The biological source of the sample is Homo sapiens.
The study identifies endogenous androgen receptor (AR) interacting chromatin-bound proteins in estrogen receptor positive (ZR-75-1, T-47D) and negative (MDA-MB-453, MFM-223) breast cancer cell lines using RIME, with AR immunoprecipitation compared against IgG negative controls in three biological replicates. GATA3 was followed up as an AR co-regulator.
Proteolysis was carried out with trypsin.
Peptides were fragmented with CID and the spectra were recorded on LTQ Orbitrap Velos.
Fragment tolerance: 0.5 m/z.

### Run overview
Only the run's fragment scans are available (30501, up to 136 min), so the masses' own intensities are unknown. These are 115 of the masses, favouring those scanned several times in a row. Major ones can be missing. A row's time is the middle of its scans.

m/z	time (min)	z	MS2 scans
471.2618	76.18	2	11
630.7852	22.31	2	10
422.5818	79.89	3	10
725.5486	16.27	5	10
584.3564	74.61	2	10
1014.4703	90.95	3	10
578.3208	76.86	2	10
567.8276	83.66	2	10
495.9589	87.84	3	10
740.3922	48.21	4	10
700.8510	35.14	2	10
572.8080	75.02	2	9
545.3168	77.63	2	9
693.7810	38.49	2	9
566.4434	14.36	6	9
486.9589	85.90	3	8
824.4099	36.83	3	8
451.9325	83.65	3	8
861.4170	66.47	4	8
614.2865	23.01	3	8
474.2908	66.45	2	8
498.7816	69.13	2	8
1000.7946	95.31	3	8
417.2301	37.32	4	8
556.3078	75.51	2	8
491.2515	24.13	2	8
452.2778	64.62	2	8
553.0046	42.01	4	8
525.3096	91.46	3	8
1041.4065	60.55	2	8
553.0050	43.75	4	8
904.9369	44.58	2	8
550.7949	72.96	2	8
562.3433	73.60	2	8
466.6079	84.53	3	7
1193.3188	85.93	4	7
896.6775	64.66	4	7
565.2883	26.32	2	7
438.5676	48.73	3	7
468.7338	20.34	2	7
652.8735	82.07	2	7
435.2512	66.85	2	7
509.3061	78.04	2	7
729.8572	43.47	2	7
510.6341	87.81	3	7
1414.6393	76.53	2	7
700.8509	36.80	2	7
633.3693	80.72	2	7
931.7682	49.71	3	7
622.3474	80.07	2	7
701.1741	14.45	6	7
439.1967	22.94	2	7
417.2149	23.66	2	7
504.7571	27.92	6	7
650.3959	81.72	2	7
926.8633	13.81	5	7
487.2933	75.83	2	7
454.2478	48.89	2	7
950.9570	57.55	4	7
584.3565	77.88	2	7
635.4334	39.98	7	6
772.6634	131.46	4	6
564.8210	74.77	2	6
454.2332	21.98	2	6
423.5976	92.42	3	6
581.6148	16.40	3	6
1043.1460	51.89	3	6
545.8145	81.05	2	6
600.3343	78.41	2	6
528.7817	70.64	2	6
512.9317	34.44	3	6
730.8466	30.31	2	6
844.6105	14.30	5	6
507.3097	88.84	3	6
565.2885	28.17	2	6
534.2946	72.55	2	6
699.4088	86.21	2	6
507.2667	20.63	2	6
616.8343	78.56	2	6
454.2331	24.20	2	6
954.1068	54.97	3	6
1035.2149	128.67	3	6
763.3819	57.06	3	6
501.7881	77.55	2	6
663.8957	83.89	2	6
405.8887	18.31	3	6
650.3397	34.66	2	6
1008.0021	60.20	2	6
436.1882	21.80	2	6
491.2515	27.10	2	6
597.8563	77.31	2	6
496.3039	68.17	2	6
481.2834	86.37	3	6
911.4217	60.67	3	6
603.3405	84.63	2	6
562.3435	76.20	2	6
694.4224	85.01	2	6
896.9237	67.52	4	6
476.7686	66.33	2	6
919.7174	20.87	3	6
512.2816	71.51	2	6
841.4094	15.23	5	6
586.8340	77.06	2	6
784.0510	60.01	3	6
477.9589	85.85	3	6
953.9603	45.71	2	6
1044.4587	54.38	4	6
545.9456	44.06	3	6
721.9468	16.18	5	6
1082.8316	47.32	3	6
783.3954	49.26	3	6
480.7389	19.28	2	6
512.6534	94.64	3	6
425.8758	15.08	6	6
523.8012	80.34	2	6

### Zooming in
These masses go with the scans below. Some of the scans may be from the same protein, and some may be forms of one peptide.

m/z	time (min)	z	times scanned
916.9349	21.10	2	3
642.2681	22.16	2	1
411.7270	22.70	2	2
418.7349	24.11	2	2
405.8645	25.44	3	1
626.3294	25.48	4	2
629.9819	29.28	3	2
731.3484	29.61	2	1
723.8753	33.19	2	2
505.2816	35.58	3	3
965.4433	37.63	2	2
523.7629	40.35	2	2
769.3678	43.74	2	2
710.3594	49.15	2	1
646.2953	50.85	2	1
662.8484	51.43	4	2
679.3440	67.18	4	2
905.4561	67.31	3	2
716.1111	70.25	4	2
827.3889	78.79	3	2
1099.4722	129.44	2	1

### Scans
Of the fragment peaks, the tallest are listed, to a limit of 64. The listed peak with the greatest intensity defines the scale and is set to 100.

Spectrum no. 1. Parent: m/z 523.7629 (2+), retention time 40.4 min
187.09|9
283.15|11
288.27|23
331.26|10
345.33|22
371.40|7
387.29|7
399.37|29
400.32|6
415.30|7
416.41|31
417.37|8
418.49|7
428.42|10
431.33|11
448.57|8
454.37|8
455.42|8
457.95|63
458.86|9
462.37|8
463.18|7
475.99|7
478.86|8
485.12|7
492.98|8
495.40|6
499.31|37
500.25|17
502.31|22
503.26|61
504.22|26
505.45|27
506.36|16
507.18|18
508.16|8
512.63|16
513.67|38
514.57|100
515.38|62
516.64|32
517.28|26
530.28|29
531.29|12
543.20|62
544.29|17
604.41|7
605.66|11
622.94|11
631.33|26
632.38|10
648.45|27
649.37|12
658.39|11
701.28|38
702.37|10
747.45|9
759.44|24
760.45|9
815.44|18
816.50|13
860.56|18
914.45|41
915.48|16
Peptide: ADIVMTQTPA [0.99]
Fragment annotation:
187.09  b2 or y2
288.27  y3
371.40  a4
399.37  b4
400.32  b4 isotope
416.41  y4
417.37  y4 isotope
514.57  precursor-H2O²⁺
517.28  y5
530.28  b5
531.29  b5 isotope
631.33  b6 or y6-NH3
648.45  y6
649.37  y6 isotope
747.45  y7
759.44  b7
760.45  b7 isotope
860.56  y8 or b8

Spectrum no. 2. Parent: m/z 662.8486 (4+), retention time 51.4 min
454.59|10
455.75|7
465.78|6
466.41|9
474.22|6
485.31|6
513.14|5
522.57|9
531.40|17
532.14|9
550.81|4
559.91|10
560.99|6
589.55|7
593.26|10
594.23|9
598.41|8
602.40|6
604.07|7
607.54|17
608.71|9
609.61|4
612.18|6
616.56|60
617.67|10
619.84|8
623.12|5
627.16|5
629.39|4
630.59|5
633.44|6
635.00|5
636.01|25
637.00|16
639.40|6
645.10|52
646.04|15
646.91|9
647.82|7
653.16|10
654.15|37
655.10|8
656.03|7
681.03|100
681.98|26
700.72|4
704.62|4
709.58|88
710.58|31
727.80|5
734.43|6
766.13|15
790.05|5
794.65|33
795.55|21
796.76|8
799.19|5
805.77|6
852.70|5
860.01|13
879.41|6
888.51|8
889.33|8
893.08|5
Peptide: QLPHGLGGIGMGLGPGGQPIDANHLNK [0.90]
Fragment annotation:
454.59  y13³⁺
531.40  b11²⁺
559.91  b12²⁺
616.56  b13²⁺
636.01  b14-H2O²⁺
645.10  b14²⁺
681.03  y13²⁺
709.58  y14²⁺
766.13  y15²⁺
794.65  y16²⁺
860.01  y17²⁺
888.51  y18²⁺

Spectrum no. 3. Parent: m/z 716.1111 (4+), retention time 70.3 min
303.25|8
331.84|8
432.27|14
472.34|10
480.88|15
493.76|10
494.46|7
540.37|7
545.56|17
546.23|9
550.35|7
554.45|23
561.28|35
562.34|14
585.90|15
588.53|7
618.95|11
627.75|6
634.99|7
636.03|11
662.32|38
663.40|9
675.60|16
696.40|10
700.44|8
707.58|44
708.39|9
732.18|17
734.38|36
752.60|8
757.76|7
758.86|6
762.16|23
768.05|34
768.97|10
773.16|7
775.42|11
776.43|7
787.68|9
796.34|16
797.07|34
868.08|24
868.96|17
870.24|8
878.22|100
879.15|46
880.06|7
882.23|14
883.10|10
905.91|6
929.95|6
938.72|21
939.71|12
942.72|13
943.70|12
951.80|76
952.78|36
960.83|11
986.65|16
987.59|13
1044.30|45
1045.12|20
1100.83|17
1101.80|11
Peptide: FNKEQQNAFYEILHLPNLTEEQR [0.99]
Fragment annotation:
303.25  y2
331.84  y5²⁺
432.27  y3
480.88  b8²⁺
493.76  y8²⁺
550.35  y9²⁺
554.45  b9²⁺
561.28  y4
562.34  y4 isotope
585.90  y14³⁺
588.53  b14³⁺
618.95  y10²⁺
634.99  y15³⁺
636.03  b10²⁺
662.32  y5
663.40  y5 isotope
675.60  y11²⁺
696.40  y17³⁺ or b17³⁺
700.44  b11²⁺
732.18  y12²⁺
734.38  b18³⁺
768.05  b19³⁺
775.42  y6 or b6
796.34  y13²⁺
878.22  y14²⁺
882.23  b14²⁺
938.72  b15²⁺
951.80  y15²⁺
986.65  y8
987.59  y8 isotope
1044.30  y17²⁺ or b17²⁺
1100.83  b18²⁺

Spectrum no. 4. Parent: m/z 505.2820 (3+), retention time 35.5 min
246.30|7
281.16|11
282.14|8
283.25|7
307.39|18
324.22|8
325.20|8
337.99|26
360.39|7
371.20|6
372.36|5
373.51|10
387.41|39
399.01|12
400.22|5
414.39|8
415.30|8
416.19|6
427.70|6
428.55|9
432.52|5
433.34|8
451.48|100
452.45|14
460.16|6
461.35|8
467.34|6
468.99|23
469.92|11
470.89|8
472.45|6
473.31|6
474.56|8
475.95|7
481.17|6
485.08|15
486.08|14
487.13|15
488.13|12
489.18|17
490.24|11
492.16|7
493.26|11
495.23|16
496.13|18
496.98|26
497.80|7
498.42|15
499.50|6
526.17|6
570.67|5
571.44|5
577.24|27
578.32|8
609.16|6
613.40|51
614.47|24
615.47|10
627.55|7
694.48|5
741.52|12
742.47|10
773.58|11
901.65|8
Peptide: SHIAPAPVQPPMIR [0.60]
Fragment annotation:
307.39  y5²⁺
337.99  b7²⁺ or b3
387.41  b8²⁺
451.48  b9²⁺
498.42  y4-H2O
499.50  y4-H2O isotope
577.24  b6
578.32  b6 isotope
613.40  y5
614.47  y5 isotope
741.52  y6
773.58  b8
901.65  b9

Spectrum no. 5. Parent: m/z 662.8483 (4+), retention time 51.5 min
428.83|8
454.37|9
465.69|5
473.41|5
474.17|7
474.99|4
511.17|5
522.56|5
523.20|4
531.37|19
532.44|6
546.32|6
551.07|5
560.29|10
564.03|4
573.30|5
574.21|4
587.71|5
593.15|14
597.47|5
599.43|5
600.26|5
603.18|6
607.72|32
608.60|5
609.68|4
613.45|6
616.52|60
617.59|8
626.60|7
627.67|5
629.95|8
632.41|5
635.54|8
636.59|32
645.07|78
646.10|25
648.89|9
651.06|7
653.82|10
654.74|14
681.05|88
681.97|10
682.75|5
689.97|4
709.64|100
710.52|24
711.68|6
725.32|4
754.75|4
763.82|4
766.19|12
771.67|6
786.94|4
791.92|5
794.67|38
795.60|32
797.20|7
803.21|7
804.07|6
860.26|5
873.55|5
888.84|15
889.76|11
The same precursor as scan 2 and at about the same time. The peaks in common include that scan's b13²⁺, b14²⁺, y13²⁺, y13³⁺, y14²⁺, y15²⁺, y16²⁺ and y18²⁺.
Peptide: QLPHGLGGIGMGLGPGGQPIDANHLNK [0.99]
Fragment annotation:
454.37  y13³⁺
531.37  b11²⁺
560.29  b12²⁺
616.52  b13²⁺
645.07  b14²⁺
681.05  y13²⁺
709.64  y14²⁺
766.19  y15²⁺
794.67  y16²⁺
873.55  b9
888.84  y18²⁺

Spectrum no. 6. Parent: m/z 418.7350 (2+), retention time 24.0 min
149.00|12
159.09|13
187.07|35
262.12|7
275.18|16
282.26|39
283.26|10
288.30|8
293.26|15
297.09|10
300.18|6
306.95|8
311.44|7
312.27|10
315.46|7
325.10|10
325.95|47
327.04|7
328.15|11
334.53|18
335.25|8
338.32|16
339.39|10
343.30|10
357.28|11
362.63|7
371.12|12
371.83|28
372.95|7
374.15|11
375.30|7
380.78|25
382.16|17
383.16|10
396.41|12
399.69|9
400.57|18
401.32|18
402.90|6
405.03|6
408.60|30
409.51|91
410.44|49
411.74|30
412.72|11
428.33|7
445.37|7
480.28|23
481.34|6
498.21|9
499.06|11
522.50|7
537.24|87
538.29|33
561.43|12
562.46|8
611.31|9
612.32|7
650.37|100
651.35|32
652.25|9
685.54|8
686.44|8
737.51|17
Peptide: VSLGAAYR [0.99]
Fragment annotation:
159.09  a2
187.07  b2
282.26  b3-H2O
300.18  b3
325.95  y6²⁺
338.32  y2
357.28  b4
428.33  b5
480.28  y4
537.24  y5
538.29  y5 isotope
650.37  y6
651.35  y6 isotope
737.51  y7

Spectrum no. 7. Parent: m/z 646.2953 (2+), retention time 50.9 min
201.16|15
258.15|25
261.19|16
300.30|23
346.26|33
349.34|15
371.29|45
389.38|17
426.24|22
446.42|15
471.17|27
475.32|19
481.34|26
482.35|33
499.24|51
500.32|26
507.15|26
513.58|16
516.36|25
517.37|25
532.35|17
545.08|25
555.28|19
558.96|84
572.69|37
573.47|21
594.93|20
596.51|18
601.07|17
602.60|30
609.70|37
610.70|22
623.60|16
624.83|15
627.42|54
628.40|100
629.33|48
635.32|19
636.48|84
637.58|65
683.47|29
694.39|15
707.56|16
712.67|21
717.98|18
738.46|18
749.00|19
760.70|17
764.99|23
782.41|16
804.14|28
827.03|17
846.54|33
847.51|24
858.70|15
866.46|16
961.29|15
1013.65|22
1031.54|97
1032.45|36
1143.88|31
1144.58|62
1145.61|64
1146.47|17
Peptide: DYFEQYGKIE [0.99]
Fragment annotation:
261.19  y2 or b2-H2O
389.38  y3
426.24  b3
446.42  y4
555.28  b4
609.70  y5
683.47  b5
846.54  b6
866.46  y7
1013.65  y8 or b8-H2O
1031.54  b8
1032.45  b8 isotope
1144.58  b9

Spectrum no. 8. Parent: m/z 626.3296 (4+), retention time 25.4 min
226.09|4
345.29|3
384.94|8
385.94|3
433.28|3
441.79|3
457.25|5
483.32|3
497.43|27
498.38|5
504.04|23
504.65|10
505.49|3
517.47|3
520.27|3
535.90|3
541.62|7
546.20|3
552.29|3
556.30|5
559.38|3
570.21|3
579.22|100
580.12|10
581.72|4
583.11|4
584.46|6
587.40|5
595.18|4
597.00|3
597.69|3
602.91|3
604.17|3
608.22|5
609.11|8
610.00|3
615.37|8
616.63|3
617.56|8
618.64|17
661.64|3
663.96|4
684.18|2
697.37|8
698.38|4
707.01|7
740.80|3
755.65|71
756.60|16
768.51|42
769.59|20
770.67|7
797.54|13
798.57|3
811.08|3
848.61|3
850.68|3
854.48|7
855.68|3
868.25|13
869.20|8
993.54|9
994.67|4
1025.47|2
Peptide: RGAEGILAPQPPPPQQHQERPGAA [0.90]
Fragment annotation:
497.43  b10²⁺ or y9²⁺
504.04  y14³⁺
579.22  y16³⁺
584.46  b6
707.01  y13²⁺
755.65  y14²⁺ or b15²⁺
768.51  b8
769.59  b8 isotope
868.25  y16²⁺
993.54  y9 or b10

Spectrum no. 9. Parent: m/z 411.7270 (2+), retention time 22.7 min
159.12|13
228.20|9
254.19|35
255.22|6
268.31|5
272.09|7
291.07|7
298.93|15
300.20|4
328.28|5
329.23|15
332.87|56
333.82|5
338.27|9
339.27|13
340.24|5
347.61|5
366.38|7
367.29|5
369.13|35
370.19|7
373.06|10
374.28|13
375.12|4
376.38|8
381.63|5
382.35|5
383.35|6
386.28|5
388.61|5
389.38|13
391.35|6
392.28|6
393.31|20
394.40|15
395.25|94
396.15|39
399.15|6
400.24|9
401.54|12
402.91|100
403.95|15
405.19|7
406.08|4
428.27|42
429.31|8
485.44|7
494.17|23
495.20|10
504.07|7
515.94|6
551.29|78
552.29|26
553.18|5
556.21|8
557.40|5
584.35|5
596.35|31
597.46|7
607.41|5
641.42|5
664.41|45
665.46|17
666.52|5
Peptide: ASLGVGYR [0.99]
Fragment annotation:
159.12  b2
254.19  b3-H2O
329.23  b4
332.87  y6²⁺
338.27  y2
376.38  y7²⁺
395.25  y3
400.24  a5
402.91  precursor-H2O²⁺
428.27  b5
429.31  b5 isotope
485.44  b6
494.17  y4
495.20  y4 isotope
551.29  y5
552.29  y5 isotope
664.41  y6
665.46  y6 isotope

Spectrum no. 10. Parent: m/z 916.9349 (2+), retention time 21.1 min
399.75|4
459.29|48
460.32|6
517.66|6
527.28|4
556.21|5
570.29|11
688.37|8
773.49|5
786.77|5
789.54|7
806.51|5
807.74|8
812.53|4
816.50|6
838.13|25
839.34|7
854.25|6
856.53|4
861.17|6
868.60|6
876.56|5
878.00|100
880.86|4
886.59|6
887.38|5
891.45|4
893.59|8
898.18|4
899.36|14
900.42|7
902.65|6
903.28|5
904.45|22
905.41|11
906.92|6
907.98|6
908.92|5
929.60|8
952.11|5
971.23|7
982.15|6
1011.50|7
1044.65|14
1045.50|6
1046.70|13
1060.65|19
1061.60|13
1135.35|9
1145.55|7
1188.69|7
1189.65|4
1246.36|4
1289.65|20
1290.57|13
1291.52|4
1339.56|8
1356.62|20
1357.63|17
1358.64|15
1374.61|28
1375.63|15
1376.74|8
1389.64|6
Peptide: ADGNSVTQGVDTTQPSKQ [0.90]
Fragment annotation:
459.29  y4
460.32  y4 isotope
527.28  b6-NH3
570.29  y5-NH3
688.37  y6
773.49  b8
789.54  y7
904.45  y8
905.41  y8 isotope
929.60  b10
1044.65  b11
1045.50  b11 isotope
1060.65  y10
1061.60  y10 isotope
1145.55  b12
1188.69  y11
1189.65  y11 isotope
1289.65  y12
1290.57  y12 isotope
1356.62  b14-H2O
1374.61  b14
1375.63  b14 isotope

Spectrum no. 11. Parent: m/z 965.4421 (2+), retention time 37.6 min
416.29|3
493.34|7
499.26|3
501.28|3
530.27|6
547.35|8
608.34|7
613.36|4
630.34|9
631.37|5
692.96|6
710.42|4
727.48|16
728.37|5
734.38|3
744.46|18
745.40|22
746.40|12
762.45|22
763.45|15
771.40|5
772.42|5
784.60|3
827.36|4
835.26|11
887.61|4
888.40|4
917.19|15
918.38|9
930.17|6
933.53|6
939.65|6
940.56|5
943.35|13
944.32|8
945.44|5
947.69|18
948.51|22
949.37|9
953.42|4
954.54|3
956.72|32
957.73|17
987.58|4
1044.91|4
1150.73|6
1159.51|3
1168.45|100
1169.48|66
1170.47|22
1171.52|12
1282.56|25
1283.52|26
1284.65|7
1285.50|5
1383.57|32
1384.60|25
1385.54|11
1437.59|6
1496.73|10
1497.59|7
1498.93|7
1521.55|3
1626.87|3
Peptide: FN(+0.98)AVLTN(+0.98)PQGDYDTSTGK [0.90]
Fragment annotation:
416.29  b4-NH3
493.34  y5
608.34  y6
630.34  b6-NH3
692.96  y13²⁺
734.38  a7
744.46  b7-H2O
745.40  b7-NH3
746.40  b7-NH3 isotope
762.45  b7
771.40  y7
943.35  y9
944.32  y9 isotope
956.72  precursor-H2O²⁺
987.58  b9
1159.51  b11
1168.45  y11
1169.48  y11 isotope
1283.52  y12
1284.65  y12 isotope
1384.60  y13
1385.54  y13 isotope
1437.59  b13
1521.55  b14-NH3

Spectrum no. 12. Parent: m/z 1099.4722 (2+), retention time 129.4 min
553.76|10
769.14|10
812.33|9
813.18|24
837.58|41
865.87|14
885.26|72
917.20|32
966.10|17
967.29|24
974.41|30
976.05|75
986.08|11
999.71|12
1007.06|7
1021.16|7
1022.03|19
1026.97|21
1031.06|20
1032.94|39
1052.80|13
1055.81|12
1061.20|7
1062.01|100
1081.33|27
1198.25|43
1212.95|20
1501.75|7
Peptide: unknown

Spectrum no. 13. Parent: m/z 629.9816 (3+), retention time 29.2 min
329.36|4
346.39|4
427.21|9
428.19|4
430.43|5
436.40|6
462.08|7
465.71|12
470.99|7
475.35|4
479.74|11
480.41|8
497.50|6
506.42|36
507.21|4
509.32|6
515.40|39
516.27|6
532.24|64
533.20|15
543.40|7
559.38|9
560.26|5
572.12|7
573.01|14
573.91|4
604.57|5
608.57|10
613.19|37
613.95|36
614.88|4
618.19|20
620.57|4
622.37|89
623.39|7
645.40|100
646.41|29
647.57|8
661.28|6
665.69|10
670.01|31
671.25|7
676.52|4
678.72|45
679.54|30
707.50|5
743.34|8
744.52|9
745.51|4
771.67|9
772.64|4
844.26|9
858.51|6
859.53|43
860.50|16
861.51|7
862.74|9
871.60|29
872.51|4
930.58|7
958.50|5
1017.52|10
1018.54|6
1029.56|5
Peptide: EAKTEEDGPANTEQKLK [0.99]
Fragment annotation:
329.36  b3
430.43  b4
543.40  y10²⁺
559.38  b5
622.37  b12²⁺
645.40  y5
646.41  y5 isotope
665.69  y12²⁺
771.67  y14-H2O²⁺
844.26  y15²⁺
862.74  b16-H2O²⁺
871.60  b16²⁺

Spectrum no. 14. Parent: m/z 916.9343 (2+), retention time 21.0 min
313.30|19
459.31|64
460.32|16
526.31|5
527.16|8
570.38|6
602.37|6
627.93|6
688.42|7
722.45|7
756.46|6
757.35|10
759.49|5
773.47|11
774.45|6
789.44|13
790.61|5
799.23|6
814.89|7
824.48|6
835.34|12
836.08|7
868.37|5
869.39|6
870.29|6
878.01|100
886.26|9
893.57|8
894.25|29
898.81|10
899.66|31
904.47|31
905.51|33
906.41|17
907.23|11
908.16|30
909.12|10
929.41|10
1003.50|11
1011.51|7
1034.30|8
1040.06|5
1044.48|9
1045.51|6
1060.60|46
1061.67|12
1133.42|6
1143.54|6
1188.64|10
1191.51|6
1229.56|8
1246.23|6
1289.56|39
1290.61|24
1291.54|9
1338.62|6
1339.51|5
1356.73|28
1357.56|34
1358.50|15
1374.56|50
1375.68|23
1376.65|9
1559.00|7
The same precursor as scan 10 and at about the same time. Recurring here: scan 10's b14, y4, y6, y7, y8, y10, y11 and y12.
Peptide: ADGNSVTQGVDTTQPSKQ [0.99]
Fragment annotation:
459.31  y4
460.32  y4 isotope
526.31  b6-H2O
527.16  b6-NH3
570.38  y5-NH3
688.42  y6
756.46  b8-NH3
773.47  b8
774.45  b8 isotope
789.44  y7
790.61  y7 isotope
814.89  y16-H2O²⁺
904.47  y8
908.16  precursor-H2O²⁺
929.41  b10
1003.50  y9
1044.48  b11
1045.51  b11 isotope
1060.60  y10
1061.67  y10 isotope
1188.64  y11
1229.56  b13-NH3
1289.56  y12
1290.61  y12 isotope
1356.73  b14-H2O
1357.56  b14-NH3
1358.50  b14-NH3 isotope
1374.56  b14
1375.68  b14 isotope

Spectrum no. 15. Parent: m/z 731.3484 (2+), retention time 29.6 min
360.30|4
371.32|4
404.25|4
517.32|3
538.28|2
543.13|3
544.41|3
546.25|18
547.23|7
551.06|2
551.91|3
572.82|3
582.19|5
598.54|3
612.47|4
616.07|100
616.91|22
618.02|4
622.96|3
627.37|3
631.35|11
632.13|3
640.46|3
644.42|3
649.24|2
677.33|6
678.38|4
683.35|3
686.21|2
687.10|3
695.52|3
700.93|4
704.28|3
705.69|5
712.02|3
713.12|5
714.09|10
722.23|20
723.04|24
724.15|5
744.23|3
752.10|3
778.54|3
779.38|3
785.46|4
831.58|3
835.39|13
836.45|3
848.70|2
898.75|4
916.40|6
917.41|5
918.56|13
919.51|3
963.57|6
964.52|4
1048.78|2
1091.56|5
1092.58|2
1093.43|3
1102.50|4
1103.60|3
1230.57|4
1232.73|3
Peptide: AEVAQQGTMWQGR [0.99]
Fragment annotation:
360.30  y3
371.32  b4
546.25  y4
547.23  y4 isotope
627.37  b6
631.35  y11²⁺
677.33  y5
722.23  precursor-H2O²⁺
785.46  b8
835.39  y7
836.45  y7 isotope
916.40  b9
1091.56  y9
1092.58  y9 isotope
1102.50  b10
1103.60  b10 isotope
1230.57  b11

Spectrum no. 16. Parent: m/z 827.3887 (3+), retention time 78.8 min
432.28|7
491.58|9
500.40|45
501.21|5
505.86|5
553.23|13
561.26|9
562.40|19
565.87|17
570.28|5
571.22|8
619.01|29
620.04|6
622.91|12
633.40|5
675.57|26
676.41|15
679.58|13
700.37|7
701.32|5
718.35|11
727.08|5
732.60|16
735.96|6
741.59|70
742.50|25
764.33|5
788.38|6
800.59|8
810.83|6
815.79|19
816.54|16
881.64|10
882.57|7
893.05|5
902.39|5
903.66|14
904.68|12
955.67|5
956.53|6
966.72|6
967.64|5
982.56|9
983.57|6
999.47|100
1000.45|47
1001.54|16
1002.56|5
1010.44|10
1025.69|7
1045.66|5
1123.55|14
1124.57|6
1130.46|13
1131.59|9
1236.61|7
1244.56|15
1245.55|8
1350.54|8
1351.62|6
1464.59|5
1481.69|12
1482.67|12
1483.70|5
Peptide: EQQNAFYEILNMPNLNEEQR [0.99]
Fragment annotation:
432.28  y3
500.40  y8²⁺ or b4
553.23  b5-H2O
561.26  y4
562.40  b9²⁺
565.87  y9²⁺
571.22  b5
619.01  b10²⁺
622.91  y10²⁺
679.58  y11²⁺
700.37  b6-H2O
718.35  b6
727.08  y12-H2O²⁺
732.60  b12-H2O²⁺
735.96  y12²⁺
741.59  b12²⁺
788.38  y6
800.59  y13²⁺
902.39  y7
903.66  b15²⁺
955.67  y15²⁺
999.47  y8
1000.45  y8 isotope
1010.44  b8
1123.55  b9
1124.57  b9 isotope
1130.46  y9
1131.59  y9 isotope
1236.61  b10
1244.56  y10
1245.55  y10 isotope
1350.54  b11
1351.62  b11 isotope
1481.69  b12
1482.67  b12 isotope

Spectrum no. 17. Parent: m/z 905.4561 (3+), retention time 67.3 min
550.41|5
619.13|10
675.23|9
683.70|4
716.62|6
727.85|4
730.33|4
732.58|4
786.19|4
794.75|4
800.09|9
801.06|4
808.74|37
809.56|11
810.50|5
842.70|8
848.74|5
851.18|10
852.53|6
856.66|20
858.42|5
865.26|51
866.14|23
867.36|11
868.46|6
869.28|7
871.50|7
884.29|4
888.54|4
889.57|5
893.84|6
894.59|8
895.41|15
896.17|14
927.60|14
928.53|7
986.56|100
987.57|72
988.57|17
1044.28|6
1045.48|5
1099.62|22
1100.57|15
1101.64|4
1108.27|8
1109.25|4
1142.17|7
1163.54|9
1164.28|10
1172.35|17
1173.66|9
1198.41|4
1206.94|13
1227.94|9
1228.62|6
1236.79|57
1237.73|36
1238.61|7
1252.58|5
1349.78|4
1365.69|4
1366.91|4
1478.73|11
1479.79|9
Compared with scan 3, this peptide measures about 147.07 Da lighter. Recurring here: that scan's y8, y9²⁺ and y10²⁺. Moved by the same mass, divided by the ion's charge: that scan's b14²⁺ to 808.74 (b13²⁺ here), b15²⁺ to 865.26 (b14²⁺ here).
Peptide: NKEQQNAFYEILHLPNLTEEQR [0.99]
Fragment annotation:
550.41  y9²⁺
619.13  y10²⁺
675.23  y11²⁺ or b11-NH3²⁺
808.74  b13²⁺
865.26  b14²⁺
871.50  y7-H2O
889.57  y7
986.56  y8
987.57  y8 isotope
1044.28  y17²⁺
1099.62  y9
1100.57  y9 isotope
1108.27  y18²⁺
1142.17  b19²⁺
1172.35  y19²⁺
1206.94  b20²⁺
1236.79  y10 or y20²⁺
1252.58  b10
1349.78  y11
1365.69  b11
1478.73  b12
1479.79  b12 isotope

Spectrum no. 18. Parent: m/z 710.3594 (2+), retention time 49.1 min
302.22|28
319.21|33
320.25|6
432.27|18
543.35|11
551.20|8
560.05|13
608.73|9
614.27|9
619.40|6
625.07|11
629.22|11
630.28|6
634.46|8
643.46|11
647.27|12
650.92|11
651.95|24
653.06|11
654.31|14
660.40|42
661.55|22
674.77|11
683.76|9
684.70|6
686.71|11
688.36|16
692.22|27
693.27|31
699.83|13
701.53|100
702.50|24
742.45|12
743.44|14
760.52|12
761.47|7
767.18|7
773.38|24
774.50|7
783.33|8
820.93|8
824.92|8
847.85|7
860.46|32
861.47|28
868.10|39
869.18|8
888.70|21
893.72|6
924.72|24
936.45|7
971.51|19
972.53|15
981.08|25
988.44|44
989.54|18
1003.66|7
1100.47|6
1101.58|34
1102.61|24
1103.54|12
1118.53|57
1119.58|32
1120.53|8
Peptide: NGFIQSLKDDPSV [0.99]
Fragment annotation:
302.22  y3
319.21  b3
432.27  b4
543.35  b5-NH3
619.40  a6
625.07  y11²⁺
647.27  b6
651.95  b12²⁺
660.40  y6
661.55  y6 isotope
701.53  precursor-H2O²⁺
742.45  b7-H2O
743.44  b7-NH3
760.52  b7
761.47  b7 isotope
773.38  y7
774.50  y7 isotope
860.46  y8
971.51  y9-NH3
988.44  y9
989.54  y9 isotope
1003.66  b9
1100.47  b10-H2O
1101.58  y10
1102.61  y10 isotope
1118.53  b10
1119.58  b10 isotope

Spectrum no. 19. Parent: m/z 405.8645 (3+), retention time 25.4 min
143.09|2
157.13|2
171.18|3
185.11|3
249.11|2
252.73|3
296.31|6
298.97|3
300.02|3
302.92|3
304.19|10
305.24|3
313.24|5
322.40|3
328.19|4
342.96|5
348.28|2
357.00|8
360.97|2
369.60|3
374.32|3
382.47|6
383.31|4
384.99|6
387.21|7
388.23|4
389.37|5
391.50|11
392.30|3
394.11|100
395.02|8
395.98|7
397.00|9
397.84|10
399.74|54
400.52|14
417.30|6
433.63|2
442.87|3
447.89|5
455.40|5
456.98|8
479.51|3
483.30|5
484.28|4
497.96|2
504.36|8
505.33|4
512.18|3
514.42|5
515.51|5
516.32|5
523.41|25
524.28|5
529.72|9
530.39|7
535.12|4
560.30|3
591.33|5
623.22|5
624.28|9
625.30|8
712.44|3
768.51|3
Peptide: GLDHMASSIER [0.98]
Fragment annotation:
171.18  b2
304.19  y2
391.50  b8-H2O²⁺
397.00  y7²⁺
417.30  y3
456.98  b9²⁺ or y8-H2O²⁺
504.36  y4
523.41  y9²⁺
591.33  y5
712.44  b7

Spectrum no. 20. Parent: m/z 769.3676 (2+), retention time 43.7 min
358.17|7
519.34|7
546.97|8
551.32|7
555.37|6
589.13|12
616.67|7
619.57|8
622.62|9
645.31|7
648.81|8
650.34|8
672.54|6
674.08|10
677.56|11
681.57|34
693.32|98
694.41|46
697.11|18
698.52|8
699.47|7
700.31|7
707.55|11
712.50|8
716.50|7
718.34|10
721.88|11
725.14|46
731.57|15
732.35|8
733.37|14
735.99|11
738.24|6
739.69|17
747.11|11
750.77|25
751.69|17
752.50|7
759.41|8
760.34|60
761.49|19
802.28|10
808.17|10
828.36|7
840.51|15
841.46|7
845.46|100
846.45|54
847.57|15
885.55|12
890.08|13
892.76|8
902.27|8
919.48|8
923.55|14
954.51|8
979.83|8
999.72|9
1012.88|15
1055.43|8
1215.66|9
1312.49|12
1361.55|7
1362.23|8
Peptide: KPGAGDTAFPGTGGFSA [0.85]
Fragment annotation:
681.57  b15²⁺
693.32  y8
694.41  y8 isotope
698.52  b8
725.14  b16²⁺
760.34  precursor-H2O²⁺
828.36  b9-NH3
840.51  y9
841.46  y9 isotope
845.46  b9
846.45  b9 isotope
999.72  b11
1312.49  y15
1361.55  b15

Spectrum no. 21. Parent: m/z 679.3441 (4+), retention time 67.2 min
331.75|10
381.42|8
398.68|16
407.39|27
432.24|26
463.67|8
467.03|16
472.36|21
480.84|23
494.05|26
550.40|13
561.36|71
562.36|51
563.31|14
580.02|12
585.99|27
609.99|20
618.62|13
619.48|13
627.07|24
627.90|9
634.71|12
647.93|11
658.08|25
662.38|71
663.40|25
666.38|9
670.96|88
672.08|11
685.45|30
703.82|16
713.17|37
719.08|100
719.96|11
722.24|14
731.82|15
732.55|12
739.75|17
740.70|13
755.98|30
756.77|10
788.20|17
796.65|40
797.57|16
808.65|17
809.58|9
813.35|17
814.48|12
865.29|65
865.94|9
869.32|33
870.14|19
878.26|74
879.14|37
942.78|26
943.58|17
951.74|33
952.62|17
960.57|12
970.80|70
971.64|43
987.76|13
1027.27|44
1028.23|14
Relative to scan 3, this peptide measures about 147.07 Da lighter. Recurring here: scan 3's y3, y4, y5, y13²⁺, y14²⁺ and y15²⁺. Shifted by that mass, divided by the ion's charge: that scan's b8²⁺ to 407.39 (b7²⁺ here), b9²⁺ to 480.84 (b8²⁺ here), b11²⁺ to 627.07 (b10²⁺ here), b14²⁺ to 808.65 (b13²⁺ here), b15²⁺ to 865.29 (b14²⁺ here).
Peptide: NKEQQNAFYEILHLPNLTEEQR [0.99]
Fragment annotation:
407.39  b7²⁺
432.24  y3
480.84  b8²⁺
561.36  y4
627.07  b10²⁺
662.38  y5
663.40  y5 isotope
719.08  b18³⁺
796.65  y13²⁺
808.65  b13²⁺
813.35  b7
865.29  b14²⁺
878.26  y14²⁺
951.74  y15²⁺
960.57  b8
970.80  b16²⁺
1027.27  b17²⁺

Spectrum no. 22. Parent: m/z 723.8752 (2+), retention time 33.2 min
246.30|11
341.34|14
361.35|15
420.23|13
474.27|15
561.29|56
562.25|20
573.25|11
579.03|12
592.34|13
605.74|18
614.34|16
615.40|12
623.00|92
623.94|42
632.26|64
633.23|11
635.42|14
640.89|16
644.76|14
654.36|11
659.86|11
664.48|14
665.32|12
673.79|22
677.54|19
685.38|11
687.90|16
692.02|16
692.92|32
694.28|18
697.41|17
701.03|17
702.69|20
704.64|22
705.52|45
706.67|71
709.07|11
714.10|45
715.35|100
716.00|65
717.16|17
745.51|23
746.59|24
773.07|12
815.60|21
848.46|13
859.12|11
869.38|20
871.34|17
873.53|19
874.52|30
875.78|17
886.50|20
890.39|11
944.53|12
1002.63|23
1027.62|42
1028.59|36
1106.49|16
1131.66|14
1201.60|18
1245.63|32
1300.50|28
Peptide: TTNQQEIASLDVK [0.99]
Fragment annotation:
246.30  y2
361.35  y3
474.27  y4
561.29  y5
562.25  y5 isotope
573.25  b5
623.00  y11²⁺
632.26  y6
633.23  y6 isotope
685.38  b6-NH3
715.35  precursor-H2O²⁺
745.51  y7
815.60  b7
869.38  b8-NH3
874.52  y8
886.50  b8
1002.63  y9
1201.60  b11
1300.50  b12

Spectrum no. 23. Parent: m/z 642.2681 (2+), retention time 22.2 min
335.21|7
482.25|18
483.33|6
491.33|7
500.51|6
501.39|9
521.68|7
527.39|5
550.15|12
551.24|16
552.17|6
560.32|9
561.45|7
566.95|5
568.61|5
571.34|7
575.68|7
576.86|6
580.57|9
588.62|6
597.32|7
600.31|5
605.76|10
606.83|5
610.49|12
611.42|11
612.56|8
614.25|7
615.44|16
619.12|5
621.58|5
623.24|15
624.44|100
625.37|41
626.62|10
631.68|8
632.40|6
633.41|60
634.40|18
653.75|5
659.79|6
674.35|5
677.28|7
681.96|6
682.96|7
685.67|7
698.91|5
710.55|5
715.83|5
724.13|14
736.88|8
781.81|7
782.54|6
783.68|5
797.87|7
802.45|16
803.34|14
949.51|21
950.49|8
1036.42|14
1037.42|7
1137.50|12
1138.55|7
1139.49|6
Peptide: HDSYGNQFSTQ [0.99]
Fragment annotation:
335.21  y3
482.25  y4
483.33  y4 isotope
560.32  b5
610.49  y5
633.41  precursor-H2O²⁺
674.35  b6
802.45  b7
949.51  b8
950.49  b8 isotope
1036.42  b9
1037.42  b9 isotope
1137.50  b10
1138.55  b10 isotope

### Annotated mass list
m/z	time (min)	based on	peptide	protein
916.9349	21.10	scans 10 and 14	ADGNSVTQGVDTTQPSKQ	-
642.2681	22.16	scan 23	HDSYGNQFSTQ	ARID1A
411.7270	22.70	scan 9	ASLGVGYR	RBM14
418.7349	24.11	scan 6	VSLGAAYR	RBM14
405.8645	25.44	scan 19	GLDHMASSIER	HNRNPM
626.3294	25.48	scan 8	RGAEGILAPQPPPPQQHQERPGAA	ATXN2L
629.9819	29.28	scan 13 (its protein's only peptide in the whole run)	EAKTEEDGPANTEQKLK	ZSCAN18 (rests on one peptide)
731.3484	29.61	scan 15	AEVAQQGTMWQGR	ARID1A
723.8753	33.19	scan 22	TTNQQEIASLDVK	SMARCD2
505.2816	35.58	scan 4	SHIAPAPVQPPMIR (uncertain)	ARID1A, if the peptide is right
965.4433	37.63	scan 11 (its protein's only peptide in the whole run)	FN(+0.98)AVLTN(+0.98)PQGDYDTSTGK	C1QC (rests on one peptide)
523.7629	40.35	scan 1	ADIVMTQTPA	-
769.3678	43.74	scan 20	KPGAGDTAFPGTGGFSA	RBM14
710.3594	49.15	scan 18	NGFIQSLKDDPSV	spa of Staphylococcus aureus, a contaminant
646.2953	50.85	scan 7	DYFEQYGKIE	HNRNPA1 (or a close relative)
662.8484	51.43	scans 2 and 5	QLPHGLGGIGMGLGPGGQPIDANHLNK	HNRNPM
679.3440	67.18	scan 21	NKEQQNAFYEILHLPNLTEEQR	spa of Staphylococcus aureus, a contaminant
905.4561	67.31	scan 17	NKEQQNAFYEILHLPNLTEEQR	spa of Staphylococcus aureus, a contaminant
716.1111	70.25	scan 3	FNKEQQNAFYEILHLPNLTEEQR	spa of Staphylococcus aureus, a contaminant
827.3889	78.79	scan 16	EQQNAFYEILNMPNLNEEQR	spa of Staphylococcus aureus, a contaminant
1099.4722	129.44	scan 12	unlabelled	-

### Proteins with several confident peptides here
- Scans 2, 5 and 19: 2 peptides of Heterogeneous nuclear ribonucleoprotein M (HNRNPM, P52272). These scans cover residues 296-322 and 461-471 of its 730 residues.
- Scans 3, 16, 17, 18 and 21: 4 peptides of Immunoglobulin G-binding protein A (spa, P38507, Staphylococcus aureus), a common contaminant. These scans cover residues 161-180 and 274-309 of its 508 residues.
- Scans 6, 9 and 20: 3 peptides of RNA-binding protein 14 (RBM14, Q96PK6). These scans cover residues 167-183, 243-250 and 255-262 of its 669 residues.
- Scans 15 and 23: 2 peptides of AT-rich interactive domain-containing protein 1A (ARID1A, O14497). These scans cover residues 1336-1346 and 1489-1501 of its 2285 residues. Scan 4 may belong here too.